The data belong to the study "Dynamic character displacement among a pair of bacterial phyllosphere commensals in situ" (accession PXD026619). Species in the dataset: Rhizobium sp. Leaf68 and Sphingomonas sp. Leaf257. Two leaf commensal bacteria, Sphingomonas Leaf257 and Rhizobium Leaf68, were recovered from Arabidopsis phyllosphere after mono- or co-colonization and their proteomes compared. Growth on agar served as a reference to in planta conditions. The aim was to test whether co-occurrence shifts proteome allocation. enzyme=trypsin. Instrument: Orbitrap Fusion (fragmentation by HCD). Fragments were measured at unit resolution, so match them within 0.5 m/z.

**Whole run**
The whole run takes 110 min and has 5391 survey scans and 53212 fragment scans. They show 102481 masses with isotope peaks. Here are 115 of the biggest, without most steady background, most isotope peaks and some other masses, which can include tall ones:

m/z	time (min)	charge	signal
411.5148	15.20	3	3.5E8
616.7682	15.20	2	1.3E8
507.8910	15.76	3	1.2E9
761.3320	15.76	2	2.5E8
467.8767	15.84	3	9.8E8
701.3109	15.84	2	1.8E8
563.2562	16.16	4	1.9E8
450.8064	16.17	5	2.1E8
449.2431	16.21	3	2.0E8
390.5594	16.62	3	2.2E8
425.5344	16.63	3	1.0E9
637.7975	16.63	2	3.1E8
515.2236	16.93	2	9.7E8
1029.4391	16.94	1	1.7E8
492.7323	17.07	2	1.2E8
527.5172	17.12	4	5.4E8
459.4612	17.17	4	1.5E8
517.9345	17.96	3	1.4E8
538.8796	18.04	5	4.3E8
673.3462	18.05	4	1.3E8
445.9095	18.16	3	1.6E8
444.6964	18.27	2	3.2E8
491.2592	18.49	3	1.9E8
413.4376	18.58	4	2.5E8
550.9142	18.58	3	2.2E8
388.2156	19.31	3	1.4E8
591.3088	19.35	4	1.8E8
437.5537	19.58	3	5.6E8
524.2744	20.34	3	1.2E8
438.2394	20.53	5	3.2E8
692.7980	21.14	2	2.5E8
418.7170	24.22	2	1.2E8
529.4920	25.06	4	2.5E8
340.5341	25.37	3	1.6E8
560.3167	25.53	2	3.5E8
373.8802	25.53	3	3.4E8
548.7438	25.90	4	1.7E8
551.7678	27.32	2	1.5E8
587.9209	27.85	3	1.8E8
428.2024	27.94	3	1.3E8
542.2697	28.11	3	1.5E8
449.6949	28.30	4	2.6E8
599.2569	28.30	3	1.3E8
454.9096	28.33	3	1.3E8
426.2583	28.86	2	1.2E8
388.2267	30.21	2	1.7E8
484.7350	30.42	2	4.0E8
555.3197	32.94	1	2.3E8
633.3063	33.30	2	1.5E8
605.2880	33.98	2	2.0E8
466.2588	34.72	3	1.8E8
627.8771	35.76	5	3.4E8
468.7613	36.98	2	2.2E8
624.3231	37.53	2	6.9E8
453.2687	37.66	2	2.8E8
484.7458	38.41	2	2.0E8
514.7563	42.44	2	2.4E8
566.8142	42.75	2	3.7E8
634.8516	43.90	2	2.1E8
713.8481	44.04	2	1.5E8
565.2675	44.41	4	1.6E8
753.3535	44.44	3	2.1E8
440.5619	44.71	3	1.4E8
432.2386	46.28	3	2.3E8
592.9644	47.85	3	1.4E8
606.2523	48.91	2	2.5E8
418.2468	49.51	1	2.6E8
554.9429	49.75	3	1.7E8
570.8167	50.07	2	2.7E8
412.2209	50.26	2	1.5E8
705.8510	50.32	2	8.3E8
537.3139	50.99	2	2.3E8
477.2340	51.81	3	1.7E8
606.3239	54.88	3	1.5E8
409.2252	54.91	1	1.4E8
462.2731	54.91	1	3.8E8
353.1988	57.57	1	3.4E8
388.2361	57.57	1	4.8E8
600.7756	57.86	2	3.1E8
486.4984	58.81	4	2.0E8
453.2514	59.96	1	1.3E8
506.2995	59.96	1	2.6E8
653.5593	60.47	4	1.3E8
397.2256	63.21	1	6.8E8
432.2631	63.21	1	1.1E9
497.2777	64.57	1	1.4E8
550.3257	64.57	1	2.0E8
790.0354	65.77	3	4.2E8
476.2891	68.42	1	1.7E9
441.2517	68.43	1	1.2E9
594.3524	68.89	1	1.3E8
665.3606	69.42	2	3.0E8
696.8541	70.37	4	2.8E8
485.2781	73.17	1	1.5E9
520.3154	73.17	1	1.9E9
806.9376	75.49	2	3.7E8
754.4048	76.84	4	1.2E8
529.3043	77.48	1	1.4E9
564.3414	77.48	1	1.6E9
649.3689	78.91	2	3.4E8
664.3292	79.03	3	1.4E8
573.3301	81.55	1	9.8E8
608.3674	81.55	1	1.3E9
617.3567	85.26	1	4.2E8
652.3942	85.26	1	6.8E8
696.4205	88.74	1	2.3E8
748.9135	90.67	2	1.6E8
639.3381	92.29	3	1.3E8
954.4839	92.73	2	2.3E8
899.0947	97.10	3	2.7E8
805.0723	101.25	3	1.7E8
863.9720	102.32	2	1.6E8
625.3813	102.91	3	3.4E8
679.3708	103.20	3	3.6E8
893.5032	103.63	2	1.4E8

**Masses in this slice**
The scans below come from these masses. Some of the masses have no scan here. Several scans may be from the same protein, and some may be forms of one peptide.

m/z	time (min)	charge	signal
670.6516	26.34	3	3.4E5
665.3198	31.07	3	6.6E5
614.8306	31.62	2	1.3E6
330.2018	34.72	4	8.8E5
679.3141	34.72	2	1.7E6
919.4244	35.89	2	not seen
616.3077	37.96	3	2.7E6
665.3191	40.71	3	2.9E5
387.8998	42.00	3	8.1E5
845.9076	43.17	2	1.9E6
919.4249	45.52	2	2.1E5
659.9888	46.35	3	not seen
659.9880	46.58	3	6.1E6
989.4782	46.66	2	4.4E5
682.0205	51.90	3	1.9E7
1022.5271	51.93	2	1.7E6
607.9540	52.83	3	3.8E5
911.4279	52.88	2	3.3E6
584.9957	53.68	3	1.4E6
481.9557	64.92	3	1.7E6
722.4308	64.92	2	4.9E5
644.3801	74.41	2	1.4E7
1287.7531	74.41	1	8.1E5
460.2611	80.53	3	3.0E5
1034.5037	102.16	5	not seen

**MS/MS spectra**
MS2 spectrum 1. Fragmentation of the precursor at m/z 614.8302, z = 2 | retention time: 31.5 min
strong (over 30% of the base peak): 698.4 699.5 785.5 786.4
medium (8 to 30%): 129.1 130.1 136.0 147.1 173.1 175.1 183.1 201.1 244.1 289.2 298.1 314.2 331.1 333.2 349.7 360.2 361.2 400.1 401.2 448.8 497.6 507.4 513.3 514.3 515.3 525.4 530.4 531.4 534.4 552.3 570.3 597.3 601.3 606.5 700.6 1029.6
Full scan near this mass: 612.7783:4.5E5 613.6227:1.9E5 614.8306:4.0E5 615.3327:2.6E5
Suggested sequence: LSDQSPAGIAAAK
Est. probability: 99%
Protein: DUF885 family protein (N4G62_16435, A0ABU5LV72, Sphingomonas sanguinis)
Annotation: y1 = 147.1, y3 = 289.2, y4 = 360.2, y6 = 530.4, y7 = 601.3, y8 = 698.4, y8++ = 349.7, y9 = 785.5, b2 = 201.1, b5 = 531.4, y1-H2O = 129.1, b2-H2O = 183.1, b3-H2O = 298.1, b5-H2O = 513.3, b5-NH3 = 514.3, a2 = 173.1

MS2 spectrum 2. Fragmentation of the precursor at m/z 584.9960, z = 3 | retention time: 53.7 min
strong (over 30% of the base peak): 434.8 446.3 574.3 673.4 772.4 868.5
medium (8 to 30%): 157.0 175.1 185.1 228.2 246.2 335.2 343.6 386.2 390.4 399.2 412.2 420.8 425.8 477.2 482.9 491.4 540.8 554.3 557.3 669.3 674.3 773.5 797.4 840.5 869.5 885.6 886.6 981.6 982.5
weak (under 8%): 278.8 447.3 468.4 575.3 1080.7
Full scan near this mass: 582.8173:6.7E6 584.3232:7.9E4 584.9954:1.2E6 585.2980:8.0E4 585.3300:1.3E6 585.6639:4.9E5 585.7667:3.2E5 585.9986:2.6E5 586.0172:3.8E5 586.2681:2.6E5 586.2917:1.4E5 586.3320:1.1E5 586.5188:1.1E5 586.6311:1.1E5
Suggested sequence: TRQPADQALVVQSLAR
Est. probability: 99%
Protein: DUF885 family protein (N4G62_16435, A0ABU5LV72, Sphingomonas sanguinis)
Annotation: y1 = 175.1, y2 = 246.2, y4 = 446.3, y5 = 574.3, y6 = 673.4, y7 = 772.4, y8 = 885.6, b3 = 386.2, b5 = 554.3, b6 = 669.3, b6++ = 335.2, b7 = 797.4, b7++ = 399.2, b8 = 868.5, b8++ = 434.8, b9 = 981.6, b9++ = 491.4, b10 = 1080.7, b10++ = 540.8, y1-H2O = 157.0, y2-H2O = 228.2, y5-NH3 = 557.3, y5-H2O++ = 278.8, b8-H2O++ = 425.8, y4 isotope = 447.3, y5 isotope = 575.3, y6 isotope = 674.3, y7 isotope = 773.5, b8 isotope = 869.5, y8 isotope = 886.6, b9 isotope = 982.5

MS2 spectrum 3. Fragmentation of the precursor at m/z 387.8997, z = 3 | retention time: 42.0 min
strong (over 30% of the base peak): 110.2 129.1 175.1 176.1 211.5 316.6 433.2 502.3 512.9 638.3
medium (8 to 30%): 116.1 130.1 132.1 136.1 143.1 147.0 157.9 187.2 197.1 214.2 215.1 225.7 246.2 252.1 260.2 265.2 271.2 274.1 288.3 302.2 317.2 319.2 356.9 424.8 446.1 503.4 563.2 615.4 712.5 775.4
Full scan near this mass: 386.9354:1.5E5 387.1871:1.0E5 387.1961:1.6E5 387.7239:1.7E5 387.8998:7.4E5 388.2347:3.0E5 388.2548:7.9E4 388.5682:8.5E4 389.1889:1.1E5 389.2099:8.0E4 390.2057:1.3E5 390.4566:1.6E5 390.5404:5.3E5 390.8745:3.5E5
Suggested sequence: HGRVPLDVLR
Est. probability: 99%
Protein: DUF885 family protein (N4G62_16435, A0ABU5LV72, Sphingomonas sanguinis)
Annotation: y1 = 175.1, y2 = 288.3, y4 = 502.3, y5 = 615.4, y6 = 712.5, y6++ = 356.9, y9++ = 512.9, b4++ = 225.7, b5++ = 274.1, b7 = 775.4, y2-NH3 = 271.2, b4-NH3 = 433.2, b5-H2O++ = 265.2, imm(H) = 110.2, y4 isotope = 503.4

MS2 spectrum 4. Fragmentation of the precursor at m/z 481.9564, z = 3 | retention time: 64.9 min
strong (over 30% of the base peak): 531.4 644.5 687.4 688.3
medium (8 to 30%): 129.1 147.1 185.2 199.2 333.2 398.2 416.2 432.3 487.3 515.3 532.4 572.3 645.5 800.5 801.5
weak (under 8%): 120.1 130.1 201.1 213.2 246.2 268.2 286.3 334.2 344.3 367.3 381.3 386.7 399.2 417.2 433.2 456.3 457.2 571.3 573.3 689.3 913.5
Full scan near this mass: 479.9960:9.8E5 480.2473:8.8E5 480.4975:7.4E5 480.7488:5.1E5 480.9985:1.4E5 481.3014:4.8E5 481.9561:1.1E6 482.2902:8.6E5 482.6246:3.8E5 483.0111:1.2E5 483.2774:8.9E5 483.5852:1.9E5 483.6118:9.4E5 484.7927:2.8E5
Suggested sequence: RTASVGDIIVVSVK
Est. probability: 99%
Protein: Large ribosomal subunit protein uL14 (rplN, A0A147ITF5, Sphingomonas sanguinis)
Annotation: y1 = 147.1, y2 = 246.2, y3 = 333.2, y4 = 432.3, y5 = 531.4, y6 = 644.5, b4 = 416.2, b5 = 515.3, b6 = 572.3, b7 = 687.4, b7++ = 344.3, b8 = 800.5, b9 = 913.5, y9-H2O++ = 456.3, b4-H2O = 398.2, a5 = 487.3, a1 or y1-H2O = 129.1, b4 isotope = 417.2, y4 isotope = 433.2, y5 isotope = 532.4, b6 isotope = 573.3, y6 isotope = 645.5, b7 isotope = 688.3, b8 isotope = 801.5

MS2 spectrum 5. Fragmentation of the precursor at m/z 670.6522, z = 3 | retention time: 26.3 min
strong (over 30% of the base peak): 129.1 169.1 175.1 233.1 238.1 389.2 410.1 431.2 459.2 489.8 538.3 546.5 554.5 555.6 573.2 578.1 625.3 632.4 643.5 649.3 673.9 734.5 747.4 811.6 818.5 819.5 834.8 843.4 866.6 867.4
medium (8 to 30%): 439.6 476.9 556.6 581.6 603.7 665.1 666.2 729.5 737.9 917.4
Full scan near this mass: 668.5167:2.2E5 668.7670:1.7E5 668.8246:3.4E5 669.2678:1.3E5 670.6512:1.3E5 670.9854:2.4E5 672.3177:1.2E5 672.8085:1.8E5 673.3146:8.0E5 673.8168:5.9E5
Suggested sequence: M[Oxidation]IQM[Oxidation]QSNLDVADNSGAKR
Est. probability: 99%
Protein: Large ribosomal subunit protein uL14 (rplN, A0A147ITF5, Sphingomonas sanguinis)
Annotation: y1 = 175.1, y4 = 431.2, y6 = 632.4, y7 = 747.4, y8 = 818.5, y9 = 917.4, y9++ = 459.2, y11++ = 573.2, y13++ = 673.9, y15++ = 811.6, b3 = 389.2, b9-H2O++ = 538.3, a2 = 233.1, y14++ or b13-H2O++ = 737.9, y8 isotope = 819.5

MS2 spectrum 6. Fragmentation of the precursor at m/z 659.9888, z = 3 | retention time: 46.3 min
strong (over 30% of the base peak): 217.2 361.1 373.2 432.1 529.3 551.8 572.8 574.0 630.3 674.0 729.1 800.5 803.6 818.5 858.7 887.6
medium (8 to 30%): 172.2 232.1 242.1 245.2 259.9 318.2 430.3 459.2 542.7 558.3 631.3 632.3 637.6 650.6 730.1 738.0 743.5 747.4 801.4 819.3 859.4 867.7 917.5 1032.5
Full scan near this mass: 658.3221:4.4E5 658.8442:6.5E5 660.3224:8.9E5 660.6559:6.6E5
Against scan 5, this peptide measures about 31.99 Da lighter. Recurring here: scan 5's y7, y8, y9 and y9++.
Suggested sequence: MIQMQSNLDVADNSGAKR
Est. probability: 99%
Protein: Large ribosomal subunit protein uL14 (rplN, A0A147ITF5, Sphingomonas sanguinis)
Annotation: y5++ = 259.9, y7 = 747.4, y8 = 818.5, y9 = 917.5, y9++ = 459.2, y10 = 1032.5, y12++ = 630.3, y14++ = 738.0, y15++ = 803.6, y16++ = 867.7, b2 = 245.2, b3 = 373.2, a2 = 217.2, y6 or b5 = 632.3, y13++ or b12++ = 674.0, y8 isotope = 819.3

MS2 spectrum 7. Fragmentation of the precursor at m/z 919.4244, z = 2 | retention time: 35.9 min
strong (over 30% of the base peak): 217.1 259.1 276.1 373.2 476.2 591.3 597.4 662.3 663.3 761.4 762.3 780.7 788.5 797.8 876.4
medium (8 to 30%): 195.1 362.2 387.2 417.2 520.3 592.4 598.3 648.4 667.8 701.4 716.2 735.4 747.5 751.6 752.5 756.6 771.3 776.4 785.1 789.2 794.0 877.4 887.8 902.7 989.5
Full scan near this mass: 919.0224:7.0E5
Suggested sequence: MIQM[Oxidation]QSNLDVADNSGAK
Est. probability: 95%
Protein: Large ribosomal subunit protein uL14 (rplN, A0A147ITF5, Sphingomonas sanguinis)
Annotation: y4 = 362.2, y5 = 476.2, y6 = 591.3, y7 = 662.3, y8 = 761.4, y9 = 876.4, y10 = 989.5, y15++ = 797.8, b3 = 373.2, b4 = 520.3, b5 = 648.4, b6 = 735.4, a2 = 217.1, y6 isotope = 592.4, y7 isotope = 663.3, y9 isotope = 877.4

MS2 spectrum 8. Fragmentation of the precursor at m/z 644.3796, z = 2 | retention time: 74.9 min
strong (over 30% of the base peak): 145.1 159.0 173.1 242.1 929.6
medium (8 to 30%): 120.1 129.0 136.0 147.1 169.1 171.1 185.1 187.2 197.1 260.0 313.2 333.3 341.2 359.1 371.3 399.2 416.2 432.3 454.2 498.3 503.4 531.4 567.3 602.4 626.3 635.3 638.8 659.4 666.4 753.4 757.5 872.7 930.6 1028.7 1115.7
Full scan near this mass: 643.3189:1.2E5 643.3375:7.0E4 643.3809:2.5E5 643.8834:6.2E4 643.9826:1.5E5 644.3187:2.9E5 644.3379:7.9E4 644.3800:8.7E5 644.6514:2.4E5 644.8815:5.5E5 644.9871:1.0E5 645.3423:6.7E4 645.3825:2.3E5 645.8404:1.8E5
Relative to scan 4, this peptide measures about 156.10 Da lighter. The peaks in common include scan 4's y1, y3, y4 and y5. Shifted by that mass: that scan's b4 to 260.0 (b3 here), b5 to 359.1 (b4 here), b6 to 416.2 (b5 here).
Suggested sequence: TASVGDIIVVSVK
Est. probability: 99%
Protein: Large ribosomal subunit protein uL14 (rplN, A0A147ITF5, Sphingomonas sanguinis)
Annotation: y1 = 147.1, y3 = 333.3, y4 = 432.3, y5 = 531.4, y7 = 757.5, y8 = 872.7, y9 = 929.6, y10 = 1028.7, y11 = 1115.7, b2 = 173.1, b3 = 260.0, b4 = 359.1, b5 = 416.2, y1-H2O = 129.0, b3-H2O = 242.1, b4-H2O = 341.2, b5-NH3 = 399.2, b7-H2O = 626.3, a2 = 145.1, p-H2O++ = 635.3, y9 isotope = 930.6

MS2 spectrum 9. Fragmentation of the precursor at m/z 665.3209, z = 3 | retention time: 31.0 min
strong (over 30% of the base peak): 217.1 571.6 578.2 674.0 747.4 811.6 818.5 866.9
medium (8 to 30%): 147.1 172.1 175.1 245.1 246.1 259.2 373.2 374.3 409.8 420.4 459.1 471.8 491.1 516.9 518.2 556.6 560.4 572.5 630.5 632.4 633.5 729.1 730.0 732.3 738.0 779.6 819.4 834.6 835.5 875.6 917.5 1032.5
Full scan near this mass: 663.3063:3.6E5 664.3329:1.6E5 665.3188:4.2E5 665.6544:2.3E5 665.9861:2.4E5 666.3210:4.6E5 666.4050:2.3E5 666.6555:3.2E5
Relative to scan 5, this peptide measures about 15.99 Da lighter. Shared peaks include scan 5's y1, y6, y7, y8, y9, y9++, y13++ and y15++. Moved by the same mass: scan 5's b3 to 373.2.
Suggested sequence: MIQM[Oxidation]QSNLDVADNSGAKR
Est. probability: 99%
Protein: Large ribosomal subunit protein uL14 (rplN, A0A147ITF5, Sphingomonas sanguinis)
Annotation: y1 = 175.1, y5 = 518.2, y6 = 632.4, y7 = 747.4, y8 = 818.5, y8++ = 409.8, y9 = 917.5, y9++ = 459.1, y10 = 1032.5, y10++ = 516.9, y12++ = 630.5, y13++ = 674.0, y14++ = 738.0, y15++ = 811.6, y16++ = 875.6, b2 = 245.1, b3 = 373.2, a2 = 217.1, y3 or y7++ = 374.3, y8 isotope = 819.4

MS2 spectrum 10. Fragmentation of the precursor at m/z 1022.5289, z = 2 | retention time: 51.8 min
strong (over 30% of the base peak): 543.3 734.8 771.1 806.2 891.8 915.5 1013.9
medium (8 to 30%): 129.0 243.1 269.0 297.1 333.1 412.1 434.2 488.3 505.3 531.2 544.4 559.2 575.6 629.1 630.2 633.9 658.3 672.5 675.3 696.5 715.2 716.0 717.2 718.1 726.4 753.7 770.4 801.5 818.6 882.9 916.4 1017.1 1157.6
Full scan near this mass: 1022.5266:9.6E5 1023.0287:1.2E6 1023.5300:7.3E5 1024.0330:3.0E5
Suggested sequence: FDGNAAVLVNKNEEPIGTR
Est. probability: 99%
Protein: Large ribosomal subunit protein uL14 (rplN, A0A147ITF5, Sphingomonas sanguinis)
Annotation: y3 = 333.1, y5 = 543.3, y6 = 672.5, y7 = 801.5, y8 = 915.5, y10 = 1157.6, y11++ = 629.1, y13++ = 734.8, y15++ = 806.2, y17++ = 891.8, b4 = 434.2, b5 = 505.3, b7 = 675.3, b5-NH3 = 488.3, b6-NH3 = 559.2, b7-NH3 = 658.3, b8-H2O or y14++ = 770.4, p-H2O++ = 1013.9, y5 isotope = 544.4, y8 isotope = 916.4

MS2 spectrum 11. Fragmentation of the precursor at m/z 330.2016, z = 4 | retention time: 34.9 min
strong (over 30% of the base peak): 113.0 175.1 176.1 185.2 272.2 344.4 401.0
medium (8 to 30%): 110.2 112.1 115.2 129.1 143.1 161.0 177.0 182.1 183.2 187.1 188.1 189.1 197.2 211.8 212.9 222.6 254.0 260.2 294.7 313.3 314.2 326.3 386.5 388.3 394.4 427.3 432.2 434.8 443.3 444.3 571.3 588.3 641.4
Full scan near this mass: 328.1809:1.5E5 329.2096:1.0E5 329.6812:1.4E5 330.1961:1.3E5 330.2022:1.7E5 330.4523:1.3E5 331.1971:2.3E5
Against scan 3, the neutral mass is about 156.10 Da heavier. Shared peaks include that scan's y1. Moved by the same mass, divided by the ion's charge: scan 3's y2 to 444.3 (y3 here), y6++ to 434.8 (y7++ here).
Suggested sequence: HGRVPLDVLRR
Est. probability: 80%
Protein: DUF885 family protein (N4G62_16435, A0ABU5LV72, Sphingomonas sanguinis), if the peptide is right
Annotation: y1 = 175.1, y3 = 444.3, y4++ = 272.2, y6++ = 386.5, y7++ = 434.8, b7++ = 388.3, y2-H2O = 313.3, y3-NH3 = 427.3, b4-H2O = 432.2

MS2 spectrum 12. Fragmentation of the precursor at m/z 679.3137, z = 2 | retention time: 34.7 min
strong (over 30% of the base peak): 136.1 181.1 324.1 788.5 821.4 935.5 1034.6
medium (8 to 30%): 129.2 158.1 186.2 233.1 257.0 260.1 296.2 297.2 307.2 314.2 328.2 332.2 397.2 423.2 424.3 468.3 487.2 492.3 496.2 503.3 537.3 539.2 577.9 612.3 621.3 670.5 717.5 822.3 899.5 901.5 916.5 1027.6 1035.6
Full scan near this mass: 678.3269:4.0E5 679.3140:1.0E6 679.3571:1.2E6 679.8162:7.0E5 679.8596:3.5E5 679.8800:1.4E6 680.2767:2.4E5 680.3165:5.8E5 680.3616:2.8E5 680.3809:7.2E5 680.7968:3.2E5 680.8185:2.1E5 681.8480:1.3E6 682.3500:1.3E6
Suggested sequence: YC[Carbamidomethyl]VNPGQAASYK
Est. probability: 99%
Protein: DUF885 family protein (N4G62_16435, A0ABU5LV72, Sphingomonas sanguinis)
Annotation: y3 = 397.2, y4 = 468.3, y5 = 539.2, y8 = 821.4, y9 = 935.5, y10 = 1034.6, b2 = 324.1, b3 = 423.2, b4 = 537.3, y1-H2O = 129.2, a2 = 296.2, p-H2O++ = 670.5, y8 isotope = 822.3, y10 isotope = 1035.6

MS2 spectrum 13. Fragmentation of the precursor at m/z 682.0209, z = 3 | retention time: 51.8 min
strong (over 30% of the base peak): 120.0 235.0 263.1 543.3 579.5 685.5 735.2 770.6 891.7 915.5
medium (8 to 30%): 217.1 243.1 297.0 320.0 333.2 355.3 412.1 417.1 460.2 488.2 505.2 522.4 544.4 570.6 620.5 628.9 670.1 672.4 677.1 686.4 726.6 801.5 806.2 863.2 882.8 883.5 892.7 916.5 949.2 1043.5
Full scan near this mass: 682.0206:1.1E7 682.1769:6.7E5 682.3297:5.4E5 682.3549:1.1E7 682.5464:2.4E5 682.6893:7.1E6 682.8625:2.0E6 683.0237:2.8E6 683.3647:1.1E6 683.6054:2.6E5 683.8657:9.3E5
The same neutral mass as scan 10, at another charge and at about the same time. Recurring here: scan 10's y5, y6, y7, y8, y11++, y13++, y15++ and y17++.
Suggested sequence: FDGNAAVLVNKNEEPIGTR
Est. probability: 99%
Protein: Large ribosomal subunit protein uL14 (rplN, A0A147ITF5, Sphingomonas sanguinis)
Annotation: y3 = 333.2, y5 = 543.3, y6 = 672.4, y7 = 801.5, y8 = 915.5, y9 = 1043.5, y9++ = 522.4, y10++ = 579.5, y11++ = 628.9, y12++ = 685.5, y13++ = 735.2, y14++ = 770.6, y15++ = 806.2, y16++ = 863.2, y17++ = 891.7, y18++ = 949.2, b2 = 263.1, b3 = 320.0, b5 = 505.2, b4-NH3 = 417.1, b5-NH3 = 488.2, a2 = 235.0, imm(F) = 120.0, y5 isotope = 544.4, y8 isotope = 916.5

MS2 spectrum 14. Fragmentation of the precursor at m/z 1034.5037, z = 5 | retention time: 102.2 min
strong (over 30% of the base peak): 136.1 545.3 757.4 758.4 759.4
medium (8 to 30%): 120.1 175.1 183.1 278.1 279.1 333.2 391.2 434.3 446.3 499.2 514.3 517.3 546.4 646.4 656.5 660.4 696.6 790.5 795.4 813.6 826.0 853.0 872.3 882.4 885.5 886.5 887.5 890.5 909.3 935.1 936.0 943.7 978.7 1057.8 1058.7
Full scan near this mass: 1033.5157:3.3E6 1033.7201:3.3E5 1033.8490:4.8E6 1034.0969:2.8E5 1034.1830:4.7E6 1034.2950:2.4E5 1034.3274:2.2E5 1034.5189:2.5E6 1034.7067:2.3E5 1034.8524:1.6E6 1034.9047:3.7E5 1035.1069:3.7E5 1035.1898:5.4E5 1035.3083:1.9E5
Suggested sequence: unknown

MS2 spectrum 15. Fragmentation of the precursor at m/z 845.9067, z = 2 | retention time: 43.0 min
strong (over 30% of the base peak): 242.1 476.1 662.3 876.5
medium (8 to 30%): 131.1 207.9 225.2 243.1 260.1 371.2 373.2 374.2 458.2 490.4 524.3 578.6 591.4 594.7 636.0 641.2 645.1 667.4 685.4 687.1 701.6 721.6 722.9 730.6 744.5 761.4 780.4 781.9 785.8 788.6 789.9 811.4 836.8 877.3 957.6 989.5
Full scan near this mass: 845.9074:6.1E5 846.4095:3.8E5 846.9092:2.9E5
Relative to scan 7, this peptide measures about 147.04 Da lighter. Shared peaks include that scan's y5, y6, y7, y8, y9 and y10. Moved by the same mass: that scan's b4 to 373.2 (b3 here).
Suggested sequence: IQMQSNLDVADNSGAK
Est. probability: 99%
Protein: Large ribosomal subunit protein uL14 (rplN, A0A147ITF5, Sphingomonas sanguinis)
Annotation: y5 = 476.1, y6 = 591.4, y7 = 662.3, y8 = 761.4, y9 = 876.5, y10 = 989.5, b2 = 242.1, b3 = 373.2, y5-H2O = 458.2, b2-NH3 = 225.2, b6-NH3 = 685.4, p-H2O++ = 836.8, y9 isotope = 877.3

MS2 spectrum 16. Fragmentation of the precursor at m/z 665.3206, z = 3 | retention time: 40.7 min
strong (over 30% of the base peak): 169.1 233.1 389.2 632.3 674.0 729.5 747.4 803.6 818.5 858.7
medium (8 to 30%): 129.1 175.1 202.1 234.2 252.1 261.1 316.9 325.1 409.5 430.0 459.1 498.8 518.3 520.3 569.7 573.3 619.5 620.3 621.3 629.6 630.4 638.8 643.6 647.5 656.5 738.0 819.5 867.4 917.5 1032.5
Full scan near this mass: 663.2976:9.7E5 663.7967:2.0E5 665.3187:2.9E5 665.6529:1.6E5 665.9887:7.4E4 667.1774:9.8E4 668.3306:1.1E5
The same precursor as scan 9, but 10 min later. A modification may sit on another residue here, which would move the fragments between the two sites. Shared peaks include that scan's y6, y7, y8, y9, y9++, y10, y13++ and y14++.
Suggested sequence: M[Oxidation]IQMQSNLDVADNSGAKR
Est. probability: 99%
Protein: Large ribosomal subunit protein uL14 (rplN, A0A147ITF5, Sphingomonas sanguinis)
Annotation: y1 = 175.1, y5 = 518.3, y6 = 632.3, y6++ = 316.9, y7 = 747.4, y8 = 818.5, y9 = 917.5, y9++ = 459.1, y10 = 1032.5, y11++ = 573.3, y13++ = 674.0, y14++ = 738.0, y15++ = 803.6, y16++ = 867.4, b2 = 261.1, b3 = 389.2, b4 = 520.3, a2 = 233.1, a5 = 620.3, y8 isotope = 819.5

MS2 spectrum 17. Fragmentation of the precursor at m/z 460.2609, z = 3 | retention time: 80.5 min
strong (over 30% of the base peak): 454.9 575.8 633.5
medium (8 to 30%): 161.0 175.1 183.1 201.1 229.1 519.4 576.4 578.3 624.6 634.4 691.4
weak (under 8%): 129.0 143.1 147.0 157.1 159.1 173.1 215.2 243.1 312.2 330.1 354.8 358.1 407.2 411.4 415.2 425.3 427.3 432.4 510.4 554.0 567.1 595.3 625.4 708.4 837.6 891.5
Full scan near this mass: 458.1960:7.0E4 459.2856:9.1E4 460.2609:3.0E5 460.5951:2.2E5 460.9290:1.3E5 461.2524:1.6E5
Suggested sequence: IDLESILYTRR
Est. probability: 99%
Protein: DUF885 family protein (N4G62_16435, A0ABU5LV72, Sphingomonas sanguinis)
Annotation: y1 = 175.1, y3 = 432.4, y4 = 595.3, y5 = 708.4, y5++ = 354.8, y6++ = 411.4, y7++ = 454.9, y8++ = 519.4, y9++ = 575.8, y10++ = 633.5, b2 = 229.1, y1-H2O = 157.1, y3-NH3 = 415.2, y4-NH3 = 578.3, y5-NH3 = 691.4, y7-NH3 = 891.5, y10-H2O++ = 624.6, a2 = 201.1

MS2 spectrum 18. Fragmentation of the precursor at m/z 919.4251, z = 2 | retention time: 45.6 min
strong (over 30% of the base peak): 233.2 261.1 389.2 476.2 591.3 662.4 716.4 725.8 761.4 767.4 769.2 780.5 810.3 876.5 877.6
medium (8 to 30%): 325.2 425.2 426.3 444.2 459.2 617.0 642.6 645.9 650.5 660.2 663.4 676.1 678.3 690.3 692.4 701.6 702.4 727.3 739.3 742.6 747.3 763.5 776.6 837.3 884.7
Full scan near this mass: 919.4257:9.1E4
Same precursor as scan 7, but 10 min later. A modification may sit on another residue here, which would move the fragments between the two sites. Shared peaks include scan 7's y5, y6, y7, y8 and y9.
Suggested sequence: M[Oxidation]IQMQSNLDVADNSGAK
Est. probability: 99%
Protein: Large ribosomal subunit protein uL14 (rplN, A0A147ITF5, Sphingomonas sanguinis)
Annotation: y5 = 476.2, y6 = 591.3, y7 = 662.4, y8 = 761.4, y9 = 876.5, b2 = 261.1, b3 = 389.2, y5-NH3 = 459.2, a2 = 233.2, y7 isotope = 663.4, y9 isotope = 877.6

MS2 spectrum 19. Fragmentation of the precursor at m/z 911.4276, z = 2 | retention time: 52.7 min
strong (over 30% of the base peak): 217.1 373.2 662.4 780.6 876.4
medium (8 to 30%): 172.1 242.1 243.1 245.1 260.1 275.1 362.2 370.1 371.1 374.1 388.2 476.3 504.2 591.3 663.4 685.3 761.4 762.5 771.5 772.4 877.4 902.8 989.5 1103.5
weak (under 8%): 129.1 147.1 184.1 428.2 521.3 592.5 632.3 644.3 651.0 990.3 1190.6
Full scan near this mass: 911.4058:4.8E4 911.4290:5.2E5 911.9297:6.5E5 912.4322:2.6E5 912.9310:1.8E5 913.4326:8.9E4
Relative to scan 7, this peptide measures about 15.99 Da lighter. The peaks in common include scan 7's b3, y4, y5, y6, y7, y8, y9 and y10. Moved by the same mass: that scan's b4 to 504.2, b5 to 632.3.
Suggested sequence: MIQMQSNLDVADNSGAK
Est. probability: 99%
Protein: Large ribosomal subunit protein uL14 (rplN, A0A147ITF5, Sphingomonas sanguinis)
Annotation: y1 = 147.1, y3 = 275.1, y4 = 362.2, y5 = 476.3, y6 = 591.3, y7 = 662.4, y8 = 761.4, y9 = 876.4, y10 = 989.5, y11 = 1103.5, y12 = 1190.6, b2 = 245.1, b3 = 373.2, b4 = 504.2, b5 = 632.3, y1-H2O = 129.1, y7-H2O = 644.3, y13-H2O++ = 651.0, y15-H2O++ = 780.6, a2 = 217.1, b3 isotope = 374.1, y7 isotope = 663.4, y8 isotope = 762.5, y9 isotope = 877.4, y10 isotope = 990.3

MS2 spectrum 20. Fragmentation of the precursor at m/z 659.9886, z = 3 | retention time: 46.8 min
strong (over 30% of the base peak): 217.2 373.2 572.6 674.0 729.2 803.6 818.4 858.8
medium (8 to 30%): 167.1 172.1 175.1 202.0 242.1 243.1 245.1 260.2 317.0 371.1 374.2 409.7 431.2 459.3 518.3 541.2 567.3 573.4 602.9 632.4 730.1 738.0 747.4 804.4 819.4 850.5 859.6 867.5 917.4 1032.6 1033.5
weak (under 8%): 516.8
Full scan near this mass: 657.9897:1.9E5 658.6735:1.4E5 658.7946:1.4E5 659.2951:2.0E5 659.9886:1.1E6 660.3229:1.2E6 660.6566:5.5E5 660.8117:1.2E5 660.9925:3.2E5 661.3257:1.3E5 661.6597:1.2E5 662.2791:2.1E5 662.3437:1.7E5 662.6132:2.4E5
The same precursor as scan 6 and at about the same time. The peaks in common include scan 6's y7, y8, y9, y9++, y10, y14++, y15++ and y16++.
Suggested sequence: MIQMQSNLDVADNSGAKR
Est. probability: 99%
Protein: Large ribosomal subunit protein uL14 (rplN, A0A147ITF5, Sphingomonas sanguinis)
Annotation: y1 = 175.1, y4 = 431.2, y5 = 518.3, y6 = 632.4, y7 = 747.4, y8 = 818.4, y8++ = 409.7, y9 = 917.4, y9++ = 459.3, y10 = 1032.6, y10++ = 516.8, y14++ = 738.0, y15++ = 803.6, y16++ = 867.5, b2 = 245.1, b3 = 373.2, a2 = 217.2, y6++ or b5++ = 317.0, y13++ or b12++ = 674.0, b3 isotope = 374.2, y8 isotope = 819.4, y10 isotope = 1033.5

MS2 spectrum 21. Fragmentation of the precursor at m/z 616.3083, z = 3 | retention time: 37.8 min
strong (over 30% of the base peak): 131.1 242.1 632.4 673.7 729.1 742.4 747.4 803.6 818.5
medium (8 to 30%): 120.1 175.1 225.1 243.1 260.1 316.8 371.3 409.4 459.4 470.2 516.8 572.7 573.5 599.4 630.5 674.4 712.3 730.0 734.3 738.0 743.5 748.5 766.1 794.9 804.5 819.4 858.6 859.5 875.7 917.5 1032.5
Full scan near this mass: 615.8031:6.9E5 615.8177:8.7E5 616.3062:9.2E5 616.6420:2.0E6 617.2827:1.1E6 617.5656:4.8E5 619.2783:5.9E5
Compared with scan 20, this peptide measures about 131.04 Da lighter. Shared peaks include scan 20's y7, y8, y9, y9++, y10, y10++, y14++ and y15++. Moved by the same mass: scan 20's b3 to 242.1 (b2 here).
Suggested sequence: IQMQSNLDVADNSGAKR
Est. probability: 99%
Protein: Large ribosomal subunit protein uL14 (rplN, A0A147ITF5, Sphingomonas sanguinis)
Annotation: y1 = 175.1, y6 = 632.4, y6++ = 316.8, y7 = 747.4, y8 = 818.5, y9 = 917.5, y9++ = 459.4, y10 = 1032.5, y10++ = 516.8, y12++ = 630.5, y13++ = 673.7, y14++ = 738.0, y15++ = 803.6, b2 = 242.1, y16-H2O++ = 858.6, b2-NH3 = 225.1, b11-H2O++ = 599.4, y7 isotope = 748.5, y8 isotope = 819.4

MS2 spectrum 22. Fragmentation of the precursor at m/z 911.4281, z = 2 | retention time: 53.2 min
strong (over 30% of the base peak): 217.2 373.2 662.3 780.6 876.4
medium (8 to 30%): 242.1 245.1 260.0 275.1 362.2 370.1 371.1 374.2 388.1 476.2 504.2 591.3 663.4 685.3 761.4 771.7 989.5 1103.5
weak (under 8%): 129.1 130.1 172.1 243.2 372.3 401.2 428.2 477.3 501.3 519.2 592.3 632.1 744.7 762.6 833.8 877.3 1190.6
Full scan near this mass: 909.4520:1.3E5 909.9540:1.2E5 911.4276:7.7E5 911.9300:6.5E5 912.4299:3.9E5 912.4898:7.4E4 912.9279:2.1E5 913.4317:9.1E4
Same precursor as scan 19 and at about the same time. Recurring here: scan 19's y5, y6, y7, y8, y9, y10, y11 and y12.
Suggested sequence: MIQMQSNLDVADNSGAK
Est. probability: 99%
Protein: Large ribosomal subunit protein uL14 (rplN, A0A147ITF5, Sphingomonas sanguinis)
Annotation: y3 = 275.1, y4 = 362.2, y5 = 476.2, y6 = 591.3, y7 = 662.3, y8 = 761.4, y9 = 876.4, y10 = 989.5, y11 = 1103.5, y12 = 1190.6, b2 = 245.1, b3 = 373.2, b4 = 504.2, y1-H2O = 129.1, y1-NH3 = 130.1, y15-H2O++ = 780.6, a2 = 217.2, b3 isotope = 374.2, y5 isotope = 477.3, y6 isotope = 592.3, y7 isotope = 663.4, y9 isotope = 877.3

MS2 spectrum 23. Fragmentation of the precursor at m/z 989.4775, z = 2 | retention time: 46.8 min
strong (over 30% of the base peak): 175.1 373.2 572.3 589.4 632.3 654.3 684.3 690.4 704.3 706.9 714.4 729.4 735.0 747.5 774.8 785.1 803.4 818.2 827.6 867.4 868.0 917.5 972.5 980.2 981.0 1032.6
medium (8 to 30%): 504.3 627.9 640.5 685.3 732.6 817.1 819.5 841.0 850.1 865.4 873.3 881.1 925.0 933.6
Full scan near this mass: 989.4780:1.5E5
Same neutral mass as scan 20, in a different charge state and at about the same time. The peaks in common include that scan's b3, y1, y7, y9, y10, y15++ and y16++.
Suggested sequence: MIQMQSNLDVADNSGAKR
Est. probability: 99%
Protein: Large ribosomal subunit protein uL14 (rplN, A0A147ITF5, Sphingomonas sanguinis)
Annotation: y1 = 175.1, y7 = 747.5, y9 = 917.5, y10 = 1032.6, y15++ = 803.4, y16++ = 867.4, b3 = 373.2, b4 = 504.3, y6 or b5 = 632.3, p-H2O++ = 980.2

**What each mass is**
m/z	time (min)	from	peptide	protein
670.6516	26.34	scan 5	M[Oxidation]IQM[Oxidation]QSNLDVADNSGAKR	rplN
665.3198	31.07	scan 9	MIQM[Oxidation]QSNLDVADNSGAKR	rplN
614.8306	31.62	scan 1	LSDQSPAGIAAAK	DUF885 family protein (A0ABU5LV72)
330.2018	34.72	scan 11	HGRVPLDVLRR (uncertain)	DUF885 family protein (A0ABU5LV72), if the peptide is right
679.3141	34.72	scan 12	YC[Carbamidomethyl]VNPGQAASYK	DUF885 family protein (A0ABU5LV72)
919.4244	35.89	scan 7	MIQM[Oxidation]QSNLDVADNSGAK	rplN
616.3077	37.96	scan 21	IQMQSNLDVADNSGAKR	rplN
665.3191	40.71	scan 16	M[Oxidation]IQMQSNLDVADNSGAKR	rplN
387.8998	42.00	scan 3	HGRVPLDVLR	DUF885 family protein (A0ABU5LV72)
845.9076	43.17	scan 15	IQMQSNLDVADNSGAK	rplN
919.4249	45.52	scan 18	M[Oxidation]IQMQSNLDVADNSGAK	rplN
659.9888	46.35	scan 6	MIQMQSNLDVADNSGAKR	rplN
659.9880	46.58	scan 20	MIQMQSNLDVADNSGAKR	rplN
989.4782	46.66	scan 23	MIQMQSNLDVADNSGAKR	rplN
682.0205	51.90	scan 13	FDGNAAVLVNKNEEPIGTR	rplN
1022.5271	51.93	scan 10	FDGNAAVLVNKNEEPIGTR	rplN
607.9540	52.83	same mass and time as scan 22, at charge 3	MIQMQSNLDVADNSGAK	rplN
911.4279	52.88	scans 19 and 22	MIQMQSNLDVADNSGAK	rplN
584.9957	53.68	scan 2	TRQPADQALVVQSLAR	DUF885 family protein (A0ABU5LV72)
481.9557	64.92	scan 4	RTASVGDIIVVSVK	rplN
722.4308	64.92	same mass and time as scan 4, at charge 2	RTASVGDIIVVSVK	rplN
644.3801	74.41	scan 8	TASVGDIIVVSVK	rplN
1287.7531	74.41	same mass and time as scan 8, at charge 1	TASVGDIIVVSVK	rplN
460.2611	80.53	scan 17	IDLESILYTRR	DUF885 family protein (A0ABU5LV72)
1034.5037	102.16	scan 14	not assigned	-

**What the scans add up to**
- Scans 1, 2, 3, 12 and 17: 5 peptides of DUF885 family protein (N4G62_16435, A0ABU5LV72, Sphingomonas sanguinis). These scans cover residues 69-81, 105-115, 209-224, 539-550 and 583-592 of its 601 residues. Scan 11 may belong here too.
- Scans 4, 5, 6, 7, 8, 9, 10, 13, 15, 16, 18, 19, 20, 21, 22 and 23: 7 peptides of Large ribosomal subunit protein uL14 (rplN, A0A147ITF5, Sphingomonas sanguinis). These scans cover residues 1-18, 31-44 and 79-97 of its 122 residues.